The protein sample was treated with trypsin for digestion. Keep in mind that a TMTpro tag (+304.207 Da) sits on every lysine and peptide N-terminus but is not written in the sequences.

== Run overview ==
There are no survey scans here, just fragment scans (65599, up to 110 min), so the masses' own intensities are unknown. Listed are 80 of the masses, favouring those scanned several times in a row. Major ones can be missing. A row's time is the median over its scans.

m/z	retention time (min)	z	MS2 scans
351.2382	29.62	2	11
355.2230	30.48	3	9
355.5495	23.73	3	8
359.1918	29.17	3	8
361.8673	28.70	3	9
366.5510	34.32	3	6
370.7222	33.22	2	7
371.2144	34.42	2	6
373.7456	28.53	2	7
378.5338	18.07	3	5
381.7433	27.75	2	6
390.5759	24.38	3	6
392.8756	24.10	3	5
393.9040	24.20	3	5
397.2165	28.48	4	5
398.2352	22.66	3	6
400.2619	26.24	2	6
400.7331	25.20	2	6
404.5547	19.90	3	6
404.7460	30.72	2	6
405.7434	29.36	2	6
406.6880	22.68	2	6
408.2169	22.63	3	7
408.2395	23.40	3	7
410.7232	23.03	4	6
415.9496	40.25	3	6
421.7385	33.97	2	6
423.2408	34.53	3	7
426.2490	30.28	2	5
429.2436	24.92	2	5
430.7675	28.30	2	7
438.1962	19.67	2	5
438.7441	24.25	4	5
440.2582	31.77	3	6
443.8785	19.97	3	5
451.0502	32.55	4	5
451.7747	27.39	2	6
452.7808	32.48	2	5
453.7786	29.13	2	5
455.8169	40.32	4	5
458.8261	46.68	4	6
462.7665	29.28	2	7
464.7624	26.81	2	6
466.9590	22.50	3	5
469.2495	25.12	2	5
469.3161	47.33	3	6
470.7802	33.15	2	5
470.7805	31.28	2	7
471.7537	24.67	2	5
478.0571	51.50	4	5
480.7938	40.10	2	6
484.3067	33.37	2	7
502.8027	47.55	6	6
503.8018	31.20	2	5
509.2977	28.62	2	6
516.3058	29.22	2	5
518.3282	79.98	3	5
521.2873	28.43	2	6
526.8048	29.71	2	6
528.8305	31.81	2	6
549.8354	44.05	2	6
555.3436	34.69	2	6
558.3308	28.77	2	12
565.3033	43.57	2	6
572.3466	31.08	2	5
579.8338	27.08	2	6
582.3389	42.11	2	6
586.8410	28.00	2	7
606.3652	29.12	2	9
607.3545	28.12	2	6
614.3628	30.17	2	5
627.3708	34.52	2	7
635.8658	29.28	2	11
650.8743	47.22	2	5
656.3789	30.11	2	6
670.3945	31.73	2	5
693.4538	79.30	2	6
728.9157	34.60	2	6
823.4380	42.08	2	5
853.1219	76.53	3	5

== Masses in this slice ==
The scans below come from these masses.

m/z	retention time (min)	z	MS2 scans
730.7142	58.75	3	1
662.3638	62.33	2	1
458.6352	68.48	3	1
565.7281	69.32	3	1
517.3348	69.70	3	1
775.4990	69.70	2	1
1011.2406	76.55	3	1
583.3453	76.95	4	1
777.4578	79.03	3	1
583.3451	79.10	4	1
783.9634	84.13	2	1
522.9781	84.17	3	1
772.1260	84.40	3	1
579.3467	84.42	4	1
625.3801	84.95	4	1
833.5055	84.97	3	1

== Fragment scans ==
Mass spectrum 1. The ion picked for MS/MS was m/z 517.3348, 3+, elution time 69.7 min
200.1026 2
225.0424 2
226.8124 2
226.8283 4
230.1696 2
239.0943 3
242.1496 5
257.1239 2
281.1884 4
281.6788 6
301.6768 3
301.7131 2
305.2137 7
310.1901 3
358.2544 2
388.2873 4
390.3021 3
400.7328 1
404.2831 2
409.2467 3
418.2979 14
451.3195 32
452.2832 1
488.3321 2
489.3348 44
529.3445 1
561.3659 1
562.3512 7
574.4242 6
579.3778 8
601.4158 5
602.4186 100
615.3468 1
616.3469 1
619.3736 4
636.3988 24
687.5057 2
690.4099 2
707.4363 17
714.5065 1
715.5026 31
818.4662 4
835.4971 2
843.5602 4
Best match: LALIQAGQK - very strong
What each peak is: internal QA 200.1026; internal IQ 242.1496; internal QAG 257.1239; y2-NH3^2 281.6788; whole tag 305.2137; y3-NH3^2 310.1901; a1 390.3021; b1 418.2979; y1 451.3195; b2 489.3348; y2-H2O 561.3659; y2-NH3 562.3512; a3 574.4242; y2 579.3778; b3 602.4186; y3-NH3 619.3736; y3 636.3988; a4 687.5057; y4-NH3 690.4099; y4 707.4363; b4 715.5026; y5-NH3 818.4662; y5 835.4971; b5 843.5602

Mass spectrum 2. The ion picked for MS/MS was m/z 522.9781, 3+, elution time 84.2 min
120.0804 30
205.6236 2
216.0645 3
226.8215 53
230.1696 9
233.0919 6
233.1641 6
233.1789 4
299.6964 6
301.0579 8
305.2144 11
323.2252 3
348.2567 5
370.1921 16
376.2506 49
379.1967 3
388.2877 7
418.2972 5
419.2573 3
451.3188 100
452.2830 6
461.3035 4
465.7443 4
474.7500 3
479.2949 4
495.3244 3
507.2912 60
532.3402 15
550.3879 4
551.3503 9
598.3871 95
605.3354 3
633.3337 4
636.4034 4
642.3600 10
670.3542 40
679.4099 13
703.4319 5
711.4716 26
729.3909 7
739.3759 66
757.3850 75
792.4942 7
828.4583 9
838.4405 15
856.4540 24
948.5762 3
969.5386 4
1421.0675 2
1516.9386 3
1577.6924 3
Best match: AMYSVLFK - very strong
What each peak is: immonium F 120.0804; y2^2 299.6964; whole tag 305.2144; a1 348.2567; b1 376.2506; y1 451.3188; a2 479.2949; b2 507.2912; y2 598.3871; a3 642.3600; b3 670.3542; y3 711.4716; a4 729.3909; b4-H2O 739.3759; b4 757.3850; a5 828.4583; b5-H2O 838.4405; b5 856.4540; b6 969.5386

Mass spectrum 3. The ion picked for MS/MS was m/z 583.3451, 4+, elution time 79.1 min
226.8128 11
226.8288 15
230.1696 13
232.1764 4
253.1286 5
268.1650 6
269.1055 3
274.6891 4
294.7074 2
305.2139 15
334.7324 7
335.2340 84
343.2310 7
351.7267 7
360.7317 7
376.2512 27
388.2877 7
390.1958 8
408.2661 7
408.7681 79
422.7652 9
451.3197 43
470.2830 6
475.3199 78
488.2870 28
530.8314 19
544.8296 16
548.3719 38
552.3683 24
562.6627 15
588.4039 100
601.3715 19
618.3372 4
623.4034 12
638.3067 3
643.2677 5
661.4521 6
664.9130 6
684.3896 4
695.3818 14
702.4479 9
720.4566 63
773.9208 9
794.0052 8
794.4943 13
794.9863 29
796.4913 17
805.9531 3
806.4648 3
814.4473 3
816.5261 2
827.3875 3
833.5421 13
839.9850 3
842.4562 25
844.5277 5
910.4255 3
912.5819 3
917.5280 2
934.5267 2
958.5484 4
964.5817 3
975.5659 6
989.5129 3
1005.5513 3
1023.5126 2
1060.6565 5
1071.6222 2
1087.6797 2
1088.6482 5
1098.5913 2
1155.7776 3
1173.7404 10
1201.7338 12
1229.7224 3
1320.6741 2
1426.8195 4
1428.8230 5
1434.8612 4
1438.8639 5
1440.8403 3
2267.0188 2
Best match: AVIPVAGLGM(+15.99)HMLPATK - very strong
What each peak is: internal PVA 268.1650; internal HM 269.1055; whole tag 305.2139; y4-H2O^2 351.7267; y4^2 360.7317; b1 376.2512; y5-H2O^2 408.2661; y1 451.3197; b2 475.3199; y2 552.3683; b3 588.4039; y3 623.4034; y4-H2O 702.4479; y4 720.4566; y12^2 773.9208; b13^2 805.9531; y13-H2O^2 814.4473; y5 833.5421; b7 912.5819; y6 964.5817; a10 1201.7338; b10 1229.7224

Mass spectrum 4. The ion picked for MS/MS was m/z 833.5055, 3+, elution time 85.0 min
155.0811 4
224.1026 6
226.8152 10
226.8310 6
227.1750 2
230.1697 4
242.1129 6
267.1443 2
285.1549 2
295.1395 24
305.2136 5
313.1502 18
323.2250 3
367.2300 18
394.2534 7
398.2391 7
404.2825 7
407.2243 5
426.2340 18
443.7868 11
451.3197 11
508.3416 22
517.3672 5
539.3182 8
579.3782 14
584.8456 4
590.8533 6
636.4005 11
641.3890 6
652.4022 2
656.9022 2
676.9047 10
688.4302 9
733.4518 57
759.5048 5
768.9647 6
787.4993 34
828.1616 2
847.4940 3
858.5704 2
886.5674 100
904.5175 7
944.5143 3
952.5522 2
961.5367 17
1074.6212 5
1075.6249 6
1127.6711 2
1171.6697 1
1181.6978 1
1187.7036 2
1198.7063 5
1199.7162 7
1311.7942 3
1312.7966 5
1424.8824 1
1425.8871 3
Best match: VLGGGVVPGSAILIGGNPGAGK - very strong
What each peak is: internal PG 155.0811; internal PGS-H2O 224.1026; internal IL 227.1750; internal PGS 242.1129; internal LGGG 285.1549; whole tag 305.2136; internal PGSA 313.1502; y5^2 367.2300; b1 404.2825; internal PGSAI 426.2340; y1 451.3197; y2 508.3416; b2 517.3672; internal PGSAIL 539.3182; y3 579.3782; y4 636.4005; b5 688.4302; y5 733.4518; a6 759.5048; b6 787.4993; y6 847.4940; a7 858.5704; b7 886.5674; y7 904.5175; y8-NH3 944.5143; y8 961.5367; y9 1074.6212; y9 M+1 1075.6249; b10 1127.6711; y10 1187.7036; b11 1198.7063; b11 M+1 1199.7162; b12 1311.7942; b13 1424.8824

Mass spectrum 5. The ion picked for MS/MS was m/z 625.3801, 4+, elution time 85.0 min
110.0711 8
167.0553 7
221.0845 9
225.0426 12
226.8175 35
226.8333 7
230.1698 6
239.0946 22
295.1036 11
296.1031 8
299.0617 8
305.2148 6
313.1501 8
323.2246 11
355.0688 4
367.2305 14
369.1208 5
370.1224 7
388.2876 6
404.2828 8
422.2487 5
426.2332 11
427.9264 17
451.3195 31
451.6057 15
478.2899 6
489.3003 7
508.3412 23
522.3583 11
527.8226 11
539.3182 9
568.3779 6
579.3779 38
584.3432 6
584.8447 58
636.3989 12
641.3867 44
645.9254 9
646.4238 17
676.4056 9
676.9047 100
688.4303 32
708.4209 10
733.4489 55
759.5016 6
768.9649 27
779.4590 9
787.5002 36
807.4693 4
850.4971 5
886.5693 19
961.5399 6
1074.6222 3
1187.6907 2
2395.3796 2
Same neutral mass as scan 4, at another charge and at about the same time. Shared peaks include that scan's y1, y2, y3, y4, y5, y5^2, y8 and y9.
Best match: VLGGGVVPGSAILIGGNPGAGK - very strong
What each peak is: whole tag 305.2148; internal PGSA 313.1501; y5^2 367.2305; b1 404.2828; internal PGSAI 426.2332; y1 451.3195; y2 508.3412; internal PGSAIL 539.3182; y3 579.3779; y4 636.3989; b5 688.4303; y5 733.4489; a6 759.5016; b6 787.5002; b7 886.5693; y8 961.5399; y9 1074.6222

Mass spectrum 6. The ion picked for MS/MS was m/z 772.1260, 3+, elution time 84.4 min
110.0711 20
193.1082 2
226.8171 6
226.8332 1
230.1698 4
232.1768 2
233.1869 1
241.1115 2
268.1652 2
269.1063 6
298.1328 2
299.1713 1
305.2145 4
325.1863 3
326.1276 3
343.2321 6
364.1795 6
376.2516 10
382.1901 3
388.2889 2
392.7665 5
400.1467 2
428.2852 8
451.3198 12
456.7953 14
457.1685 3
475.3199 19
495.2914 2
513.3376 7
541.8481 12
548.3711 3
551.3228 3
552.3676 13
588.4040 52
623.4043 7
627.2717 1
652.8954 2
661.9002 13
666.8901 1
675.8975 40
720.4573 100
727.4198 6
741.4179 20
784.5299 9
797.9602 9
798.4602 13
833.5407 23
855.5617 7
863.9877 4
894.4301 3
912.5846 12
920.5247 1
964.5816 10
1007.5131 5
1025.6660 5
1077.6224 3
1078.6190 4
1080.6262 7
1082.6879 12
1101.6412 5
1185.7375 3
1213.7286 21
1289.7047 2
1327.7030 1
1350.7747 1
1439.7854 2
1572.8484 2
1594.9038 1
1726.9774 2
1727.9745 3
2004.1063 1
Against scan 3, the neutral mass is about 16.00 Da lighter. The peaks in common include that scan's b3, b7, y1, y2, y3, y4, y5 and y6. Shifted by that mass, divided by the ion's charge: scan 3's b10 to 1213.7286, b13^2 to 797.9602.
Best match: AVIPVAGLGMHMLPATK - very strong
What each peak is: immonium H 110.0711; internal MH-CO 241.1115; internal PVA 268.1652; internal MH 269.1063; internal AGLG 299.1713; whole tag 305.2145; internal PVAG 325.1863; internal GMH 326.1276; b1 376.2516; internal HML 382.1901; internal MHM 400.1467; y1 451.3198; internal GMHM 457.1685; b2 475.3199; internal PVAGLG 495.2914; y7^2 551.3228; y2 552.3676; b3 588.4040; y3 623.4043; b11-H2O^2 666.8901; b11^2 675.8975; y4 720.4573; b12^2 741.4179; b5 784.5299; b13^2 797.9602; b13^2 M+1 798.4602; y5 833.5407; b6 855.5617; y14^2 863.9877; b7 912.5846; y15^2 920.5247; y6 964.5816; b8 1025.6660; b9 1082.6879; y7 1101.6412; a10 1185.7375; b10 1213.7286; y9 1289.7047; b13 1594.9038; y14 1726.9774; y14 M+1 1727.9745

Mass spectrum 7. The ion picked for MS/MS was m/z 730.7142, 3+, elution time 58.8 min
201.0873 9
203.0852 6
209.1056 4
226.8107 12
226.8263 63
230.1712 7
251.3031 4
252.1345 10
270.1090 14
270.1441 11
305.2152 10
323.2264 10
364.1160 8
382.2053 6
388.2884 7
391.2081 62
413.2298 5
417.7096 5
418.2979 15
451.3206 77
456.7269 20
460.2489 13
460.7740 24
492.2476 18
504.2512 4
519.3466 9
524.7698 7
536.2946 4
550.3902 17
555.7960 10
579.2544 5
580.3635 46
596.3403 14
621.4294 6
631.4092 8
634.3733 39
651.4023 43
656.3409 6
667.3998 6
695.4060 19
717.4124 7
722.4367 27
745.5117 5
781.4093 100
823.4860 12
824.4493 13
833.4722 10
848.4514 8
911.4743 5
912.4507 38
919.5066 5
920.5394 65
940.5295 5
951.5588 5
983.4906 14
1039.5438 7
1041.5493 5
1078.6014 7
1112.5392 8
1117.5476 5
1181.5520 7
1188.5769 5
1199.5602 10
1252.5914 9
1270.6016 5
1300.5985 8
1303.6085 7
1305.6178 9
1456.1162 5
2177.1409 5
Best match: ITDM(+15.99)MAESAPTAAEK - very strong
What each peak is: internal AE 201.0873; internal MA 203.0852; internal APT-H2O 252.1345; internal APT 270.1441; whole tag 305.2152; internal TDM(+15.99) 364.1160; b1 418.2979; y1 451.3206; y6^2 460.7740; b2 519.3466; y2 580.3635; b3 634.3733; y3 651.4023; b4-CH4SO 717.4124; y4 722.4367; b4 781.4093; y5 823.4860; b5-CH4SO 848.4514; b5 912.4507; y6 920.5394; b6 983.4906; y8 1078.6014; b7 1112.5392; b8-H2O 1181.5520; b8 1199.5602; b9-H2O 1252.5914; b9 1270.6016

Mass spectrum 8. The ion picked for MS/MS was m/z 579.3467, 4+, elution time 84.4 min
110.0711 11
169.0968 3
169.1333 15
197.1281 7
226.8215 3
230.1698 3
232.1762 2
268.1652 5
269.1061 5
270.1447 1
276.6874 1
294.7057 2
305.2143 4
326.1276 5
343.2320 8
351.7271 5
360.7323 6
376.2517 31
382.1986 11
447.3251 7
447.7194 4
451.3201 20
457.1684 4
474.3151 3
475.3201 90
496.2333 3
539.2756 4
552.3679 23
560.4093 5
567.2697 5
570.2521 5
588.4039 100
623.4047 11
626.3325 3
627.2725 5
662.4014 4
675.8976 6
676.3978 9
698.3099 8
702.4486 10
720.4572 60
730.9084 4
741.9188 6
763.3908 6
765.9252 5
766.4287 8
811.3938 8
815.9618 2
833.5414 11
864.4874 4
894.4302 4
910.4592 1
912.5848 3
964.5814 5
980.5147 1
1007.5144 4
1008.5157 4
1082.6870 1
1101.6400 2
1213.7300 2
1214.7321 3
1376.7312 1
The same neutral mass as scan 6, at another charge and at about the same time. The peaks in common include that scan's b11^2, y1, y2, y3, y4, y5, y6 and y7.
Best match: AVIPVAGLGMHMLPATK - very strong
What each peak is: immonium H 110.0711; internal PA 169.0968; internal PV-CO 169.1333; internal PV 197.1281; internal PVA 268.1652; internal MH 269.1061; internal PAT 270.1447; y2^2 276.6874; whole tag 305.2143; internal GMH 326.1276; y4-H2O^2 351.7271; y4^2 360.7323; b1 376.2517; a2 447.3251; y1 451.3201; internal GMHM 457.1684; b2 475.3201; y2 552.3679; a3 560.4093; b3 588.4039; y3 623.4047; b11^2 675.8976; b11^2 M+1 676.3978; y4-H2O 702.4486; y4 720.4572; y12^2 765.9252; y12^2 M+1 766.4287; y5 833.5414; b7 912.5848; y6 964.5814; b9 1082.6870; y7 1101.6400; b10 1213.7300; b10 M+1 1214.7321

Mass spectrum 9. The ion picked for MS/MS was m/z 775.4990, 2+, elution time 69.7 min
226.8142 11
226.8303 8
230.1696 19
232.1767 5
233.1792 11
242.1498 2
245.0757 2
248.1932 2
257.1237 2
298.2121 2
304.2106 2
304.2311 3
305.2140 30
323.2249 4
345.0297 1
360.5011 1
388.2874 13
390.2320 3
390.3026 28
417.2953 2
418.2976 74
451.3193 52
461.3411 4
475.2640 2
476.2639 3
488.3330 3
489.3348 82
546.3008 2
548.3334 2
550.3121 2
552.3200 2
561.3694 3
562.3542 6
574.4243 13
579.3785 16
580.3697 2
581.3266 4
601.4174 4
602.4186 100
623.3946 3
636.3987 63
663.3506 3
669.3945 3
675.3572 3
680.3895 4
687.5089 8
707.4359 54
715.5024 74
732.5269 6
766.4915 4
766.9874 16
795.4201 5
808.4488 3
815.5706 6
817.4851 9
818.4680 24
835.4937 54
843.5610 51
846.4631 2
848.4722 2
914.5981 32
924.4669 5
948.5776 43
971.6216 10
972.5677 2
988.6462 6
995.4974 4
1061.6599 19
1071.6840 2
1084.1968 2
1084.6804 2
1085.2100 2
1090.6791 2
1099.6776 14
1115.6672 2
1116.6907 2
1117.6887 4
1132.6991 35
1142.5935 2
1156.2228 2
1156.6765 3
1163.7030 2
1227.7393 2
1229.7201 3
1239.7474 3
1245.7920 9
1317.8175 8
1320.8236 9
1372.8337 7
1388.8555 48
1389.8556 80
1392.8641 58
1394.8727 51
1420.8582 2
The same neutral mass as scan 1, in a different charge state and at about the same time. Recurring here: scan 1's b3, b4, b5, y1, y2, y3, y4 and y5.
Best match: LALIQAGQK - very strong
What each peak is: internal IQ 242.1498; internal QAG 257.1237; internal ALI 298.2121; whole tag 305.2140; a1 390.3026; b1 418.2976; y1 451.3193; a2 461.3411; b2 489.3348; y2-H2O 561.3694; y2-NH3 562.3542; a3 574.4243; y2 579.3785; b3 602.4186; y3 636.3987; a4 687.5089; y4 707.4359; b4 715.5024; precursor-H2O^2 766.4915; precursor-NH3^2 766.9874; a5 815.5706; y5-NH3 818.4680; y5 835.4937; b5 843.5610; b6 914.5981; y6 948.5776; b7 971.6216; y7 1061.6599; a8 1071.6840; b8 1099.6776; y8-NH3 1115.6672; y8 1132.6991

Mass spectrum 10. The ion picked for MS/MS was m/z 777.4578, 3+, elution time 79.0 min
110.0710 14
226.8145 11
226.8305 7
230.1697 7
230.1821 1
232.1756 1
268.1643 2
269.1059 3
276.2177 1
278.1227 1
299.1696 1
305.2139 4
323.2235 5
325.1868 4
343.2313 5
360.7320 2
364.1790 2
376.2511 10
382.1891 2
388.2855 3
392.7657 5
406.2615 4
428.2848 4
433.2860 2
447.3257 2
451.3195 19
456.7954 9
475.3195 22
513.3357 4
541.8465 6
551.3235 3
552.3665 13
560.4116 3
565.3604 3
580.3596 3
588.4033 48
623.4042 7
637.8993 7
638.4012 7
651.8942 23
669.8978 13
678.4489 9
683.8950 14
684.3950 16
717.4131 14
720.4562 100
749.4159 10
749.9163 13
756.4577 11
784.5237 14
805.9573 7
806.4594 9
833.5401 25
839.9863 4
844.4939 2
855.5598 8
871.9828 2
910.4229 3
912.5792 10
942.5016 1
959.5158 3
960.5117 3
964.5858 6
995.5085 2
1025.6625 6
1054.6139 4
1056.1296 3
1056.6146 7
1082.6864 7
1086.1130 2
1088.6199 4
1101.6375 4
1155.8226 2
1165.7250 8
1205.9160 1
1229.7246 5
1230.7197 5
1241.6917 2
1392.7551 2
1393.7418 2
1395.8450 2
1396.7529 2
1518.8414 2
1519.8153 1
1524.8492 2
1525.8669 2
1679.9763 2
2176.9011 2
Same neutral mass as scan 3, in a different charge state and at about the same time. Shared peaks include that scan's b13^2, y1, y2, y3, y4, y4^2, y5 and y6.
Best match: AVIPVAGLGM(+15.99)HMLPATK - very strong
What each peak is: immonium H 110.0710; internal PVA 268.1643; internal HM 269.1059; internal AGLG 299.1696; whole tag 305.2139; internal PVAG 325.1868; y4^2 360.7320; b1 376.2511; internal HML 382.1891; a2 447.3257; y1 451.3195; b2 475.3195; y7^2 551.3235; y2 552.3665; a3 560.4116; b3 588.4033; y3 623.4042; b11^2 683.8950; b11^2 M+1 684.3950; y4 720.4562; b12^2 749.4159; b12^2 M+1 749.9163; b5 784.5237; b13^2 805.9573; b13^2 M+1 806.4594; y5 833.5401; y14-CH4SO^2 839.9863; b6 855.5598; y14^2 871.9828; b7 912.5792; y6 964.5858; b8 1025.6625; b9 1082.6864; y7 1101.6375; b10-CH4SO 1165.7250; b10 1229.7246; b10 M+1 1230.7197; y9-CH4SO 1241.6917

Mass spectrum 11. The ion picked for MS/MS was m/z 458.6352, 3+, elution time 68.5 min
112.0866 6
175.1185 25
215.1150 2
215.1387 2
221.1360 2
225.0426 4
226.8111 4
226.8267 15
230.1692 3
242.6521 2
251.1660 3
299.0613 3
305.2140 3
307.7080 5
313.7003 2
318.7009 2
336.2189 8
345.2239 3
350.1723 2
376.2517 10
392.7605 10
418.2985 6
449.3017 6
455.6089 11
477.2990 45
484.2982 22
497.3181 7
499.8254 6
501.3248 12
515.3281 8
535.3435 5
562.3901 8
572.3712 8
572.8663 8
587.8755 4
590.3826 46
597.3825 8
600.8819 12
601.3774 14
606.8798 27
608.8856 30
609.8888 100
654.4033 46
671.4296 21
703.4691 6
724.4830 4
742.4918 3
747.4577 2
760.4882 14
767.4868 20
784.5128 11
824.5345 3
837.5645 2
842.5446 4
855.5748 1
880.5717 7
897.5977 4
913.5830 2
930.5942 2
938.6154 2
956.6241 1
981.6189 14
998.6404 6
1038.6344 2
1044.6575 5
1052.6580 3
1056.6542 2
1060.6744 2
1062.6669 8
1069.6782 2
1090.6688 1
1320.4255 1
Best match: ATLLGLGLRR - very strong
What each peak is: immonium R-NH3 112.0866; y1 175.1185; internal TL 215.1387; y4-NH3^2 242.6521; y4^2 251.1660; whole tag 305.2140; y5^2 307.7080; y6^2 336.2189; b1 376.2517; y7^2 392.7605; y8^2 449.3017; b2 477.2990; y4-NH3 484.2982; y9^2 499.8254; y4 501.3248; a3 562.3901; b3-H2O 572.3712; b3 590.3826; y5-NH3 597.3825; y6-NH3 654.4033; y6 671.4296; b4 703.4691; b5 760.4882; y7-NH3 767.4868; y7 784.5128; y8-NH3 880.5717; y8 897.5977; b7 930.5942; y9-NH3 981.6189; y9 998.6404

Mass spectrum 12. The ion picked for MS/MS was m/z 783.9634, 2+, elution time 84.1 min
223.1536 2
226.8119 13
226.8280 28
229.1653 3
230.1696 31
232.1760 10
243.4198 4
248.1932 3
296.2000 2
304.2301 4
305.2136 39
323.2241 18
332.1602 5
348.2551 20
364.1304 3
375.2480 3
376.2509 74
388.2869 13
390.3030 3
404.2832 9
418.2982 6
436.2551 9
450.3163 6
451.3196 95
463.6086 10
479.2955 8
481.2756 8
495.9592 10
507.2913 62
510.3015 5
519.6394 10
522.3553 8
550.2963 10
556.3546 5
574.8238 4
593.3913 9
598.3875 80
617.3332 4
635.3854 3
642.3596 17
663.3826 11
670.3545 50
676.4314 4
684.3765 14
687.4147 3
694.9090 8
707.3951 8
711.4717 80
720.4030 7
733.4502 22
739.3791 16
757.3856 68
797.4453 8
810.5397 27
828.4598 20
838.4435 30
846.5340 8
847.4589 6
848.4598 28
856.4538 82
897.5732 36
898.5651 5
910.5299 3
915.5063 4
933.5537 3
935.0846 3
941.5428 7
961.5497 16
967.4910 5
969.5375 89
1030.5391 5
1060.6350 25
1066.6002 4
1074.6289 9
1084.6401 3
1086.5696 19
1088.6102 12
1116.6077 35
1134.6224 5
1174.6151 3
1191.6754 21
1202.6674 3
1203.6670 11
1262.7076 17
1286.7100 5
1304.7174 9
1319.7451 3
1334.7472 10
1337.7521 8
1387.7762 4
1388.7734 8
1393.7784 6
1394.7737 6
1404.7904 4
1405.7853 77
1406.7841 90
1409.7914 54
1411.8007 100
The same neutral mass as scan 2, in a different charge state and at about the same time. Shared peaks include that scan's b2, b3, b4, b5, b6, y1, y2 and y3.
Best match: AMYSVLFK - very strong
What each peak is: whole tag 305.2136; a1 348.2551; b1 376.2509; y1 451.3196; a2 479.2955; b2 507.2913; y2 598.3875; a3 642.3596; b3 670.3545; y3 711.4717; b4-H2O 739.3791; b4 757.3856; y4 810.5397; a5 828.4598; b5-H2O 838.4435; b5 856.4538; y5 897.5732; a6 941.5428; b6 969.5375; y6 1060.6350; a7 1088.6102; b7 1116.6077; y7 1191.6754
Probably mixed in: MNIGQILETHLGM(+15.99)AAK/3 at m/z 784.44, with y2 522.3553; b2 550.2963; y3 593.3913; b3 663.3826; b4 720.4030; y5 797.4453; b5 848.4598; y6 910.5299; b6 961.5497; b7 1074.6289; b8 1203.6670; b9 1304.7174

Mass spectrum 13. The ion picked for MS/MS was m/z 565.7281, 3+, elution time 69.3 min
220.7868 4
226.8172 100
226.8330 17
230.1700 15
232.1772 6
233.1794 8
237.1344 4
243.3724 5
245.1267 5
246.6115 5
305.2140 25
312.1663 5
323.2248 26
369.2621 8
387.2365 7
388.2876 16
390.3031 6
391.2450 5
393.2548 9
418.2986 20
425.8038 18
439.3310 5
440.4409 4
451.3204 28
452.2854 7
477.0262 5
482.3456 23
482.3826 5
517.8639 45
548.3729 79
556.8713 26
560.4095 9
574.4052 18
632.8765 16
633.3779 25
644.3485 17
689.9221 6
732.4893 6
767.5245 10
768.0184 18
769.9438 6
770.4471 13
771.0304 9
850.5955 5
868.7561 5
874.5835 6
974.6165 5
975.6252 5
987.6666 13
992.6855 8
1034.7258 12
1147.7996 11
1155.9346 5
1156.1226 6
Best match: KLLAIPK - very strong
What each peak is: whole tag 305.2140; b1^2 369.2621; b2^2 425.8038; y1 451.3204; b3^2 482.3456; b4^2 517.8639; y2 548.3729; b5^2 574.4052; y4 732.4893; b2 850.5955; b4 1034.7258; b5 1147.7996

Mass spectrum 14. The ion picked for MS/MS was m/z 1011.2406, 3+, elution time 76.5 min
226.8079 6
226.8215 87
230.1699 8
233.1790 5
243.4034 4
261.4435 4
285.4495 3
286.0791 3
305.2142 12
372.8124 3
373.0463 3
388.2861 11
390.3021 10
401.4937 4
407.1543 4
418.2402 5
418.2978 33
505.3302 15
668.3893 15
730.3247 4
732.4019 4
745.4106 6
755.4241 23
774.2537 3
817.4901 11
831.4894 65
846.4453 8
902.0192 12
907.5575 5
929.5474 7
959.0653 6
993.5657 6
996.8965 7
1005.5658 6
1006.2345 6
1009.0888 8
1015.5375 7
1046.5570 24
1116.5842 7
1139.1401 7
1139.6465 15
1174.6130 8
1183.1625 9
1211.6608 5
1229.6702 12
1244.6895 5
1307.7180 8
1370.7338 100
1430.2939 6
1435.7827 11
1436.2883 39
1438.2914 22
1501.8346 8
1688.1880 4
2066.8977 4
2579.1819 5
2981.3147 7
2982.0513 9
Best match: ISYSPYTLKPVQSLNAATAATAR - very strong
What each peak is: whole tag 305.2142; a1 390.3021; y4 418.2402; b1 418.2978; b2 505.3302; b3 668.3893; y8 732.4019; b4 755.4241; b9^2 831.4894; y9 846.4453; y15^2 902.0192; internal PYTLK 907.5575; b11^2 929.5474; precursor-NH3^3 1005.5658; y17^2 1009.0888; b6 1015.5375; y11 1046.5570; b7 1116.5842; y19^2 1139.1401; y19^2 M+1 1139.6465; y12 1174.6130; b8-H2O 1211.6608; b8 1229.6702; y14 1370.7338

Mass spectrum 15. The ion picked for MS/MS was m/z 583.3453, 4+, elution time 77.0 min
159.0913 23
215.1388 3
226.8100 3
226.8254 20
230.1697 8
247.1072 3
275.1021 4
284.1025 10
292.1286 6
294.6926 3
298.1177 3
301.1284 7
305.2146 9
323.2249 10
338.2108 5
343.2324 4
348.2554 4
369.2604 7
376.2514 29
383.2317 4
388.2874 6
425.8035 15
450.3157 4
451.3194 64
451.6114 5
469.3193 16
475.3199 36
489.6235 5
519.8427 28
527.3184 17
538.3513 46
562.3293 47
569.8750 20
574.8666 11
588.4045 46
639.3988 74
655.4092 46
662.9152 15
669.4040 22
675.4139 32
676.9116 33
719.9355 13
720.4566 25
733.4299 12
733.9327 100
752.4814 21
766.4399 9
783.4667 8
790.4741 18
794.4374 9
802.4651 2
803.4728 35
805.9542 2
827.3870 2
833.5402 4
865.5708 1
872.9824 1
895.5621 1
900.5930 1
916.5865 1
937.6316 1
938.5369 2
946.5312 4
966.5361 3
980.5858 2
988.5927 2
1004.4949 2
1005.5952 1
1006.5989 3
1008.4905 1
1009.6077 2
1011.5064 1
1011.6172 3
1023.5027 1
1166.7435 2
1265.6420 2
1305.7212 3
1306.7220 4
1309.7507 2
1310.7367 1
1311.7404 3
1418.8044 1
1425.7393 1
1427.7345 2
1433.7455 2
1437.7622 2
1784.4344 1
The same neutral mass as scan 10, at another charge, but 2 min earlier. A modification may sit on another residue here, which would move the fragments between the two sites. Recurring here: scan 10's b1, b2, b3, b13^2, y1, y4 and y5.
Best match: AVIPVAGLGMHM(+15.99)LPATK - moderate; AVIPVAGLGM(+15.99)HMLPATK - very weak
These differ only in where the modification sits.
What each peak is (first sequence): whole tag 305.2146; a1 348.2554; b1 376.2514; internal LPAT 383.2317; y1 451.3194; b2 475.3199; b3 588.4045; y4 720.4566; b13^2 805.9542; y5 833.5402; y6 980.5858
Probably mixed in: AWIQYQGFK/3 at m/z 583.67, with b2 562.3293; y3 655.4092; b3 675.4139; y4 783.4667; b4 803.4728; y5 946.5312; b5 966.5361

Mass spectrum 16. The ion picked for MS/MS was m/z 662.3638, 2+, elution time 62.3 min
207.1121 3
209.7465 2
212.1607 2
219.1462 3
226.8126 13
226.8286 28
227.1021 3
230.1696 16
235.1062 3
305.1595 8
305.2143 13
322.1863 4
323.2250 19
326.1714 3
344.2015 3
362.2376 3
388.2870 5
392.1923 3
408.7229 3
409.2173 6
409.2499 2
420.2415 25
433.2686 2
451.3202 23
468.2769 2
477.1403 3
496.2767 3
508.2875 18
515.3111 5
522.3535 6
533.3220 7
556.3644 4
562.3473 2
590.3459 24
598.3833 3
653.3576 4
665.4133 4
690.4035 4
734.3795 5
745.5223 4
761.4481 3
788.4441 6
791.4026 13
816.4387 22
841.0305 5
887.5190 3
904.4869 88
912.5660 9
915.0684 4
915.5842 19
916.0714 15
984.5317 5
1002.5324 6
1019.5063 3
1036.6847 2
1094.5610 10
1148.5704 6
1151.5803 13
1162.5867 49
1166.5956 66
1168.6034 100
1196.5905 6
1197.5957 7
Best match: DLGPEVSFR - very strong
What each peak is: y2-NH3 305.1595; whole tag 305.2143; y2 322.1863; internal PEV 326.1714; y3-NH3 392.1923; y3 409.2173; b1 420.2415; y4 508.2875; b2-H2O 515.3111; b2 533.3220; a3 562.3473; b3 590.3459; precursor-H2O^2 653.3576; y6 734.3795; a5 788.4441; y7 791.4026; b5 816.4387; y8 904.4869; b7-H2O 984.5317; b7 1002.5324

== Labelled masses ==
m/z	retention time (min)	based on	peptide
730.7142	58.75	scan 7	ITDM(+15.99)MAESAPTAAEK
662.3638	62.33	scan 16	DLGPEVSFR
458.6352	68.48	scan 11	ATLLGLGLRR
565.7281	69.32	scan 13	KLLAIPK
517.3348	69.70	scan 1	LALIQAGQK
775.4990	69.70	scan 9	LALIQAGQK
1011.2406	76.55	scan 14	ISYSPYTLKPVQSLNAATAATAR
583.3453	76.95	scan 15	AVIPVAGLGMHM(+15.99)LPATK (site uncertain)
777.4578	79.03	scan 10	AVIPVAGLGM(+15.99)HMLPATK
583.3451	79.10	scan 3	AVIPVAGLGM(+15.99)HMLPATK
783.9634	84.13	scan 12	AMYSVLFK
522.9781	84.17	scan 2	AMYSVLFK
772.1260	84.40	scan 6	AVIPVAGLGMHMLPATK
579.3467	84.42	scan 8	AVIPVAGLGMHMLPATK
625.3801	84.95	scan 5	VLGGGVVPGSAILIGGNPGAGK
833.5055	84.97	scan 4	VLGGGVVPGSAILIGGNPGAGK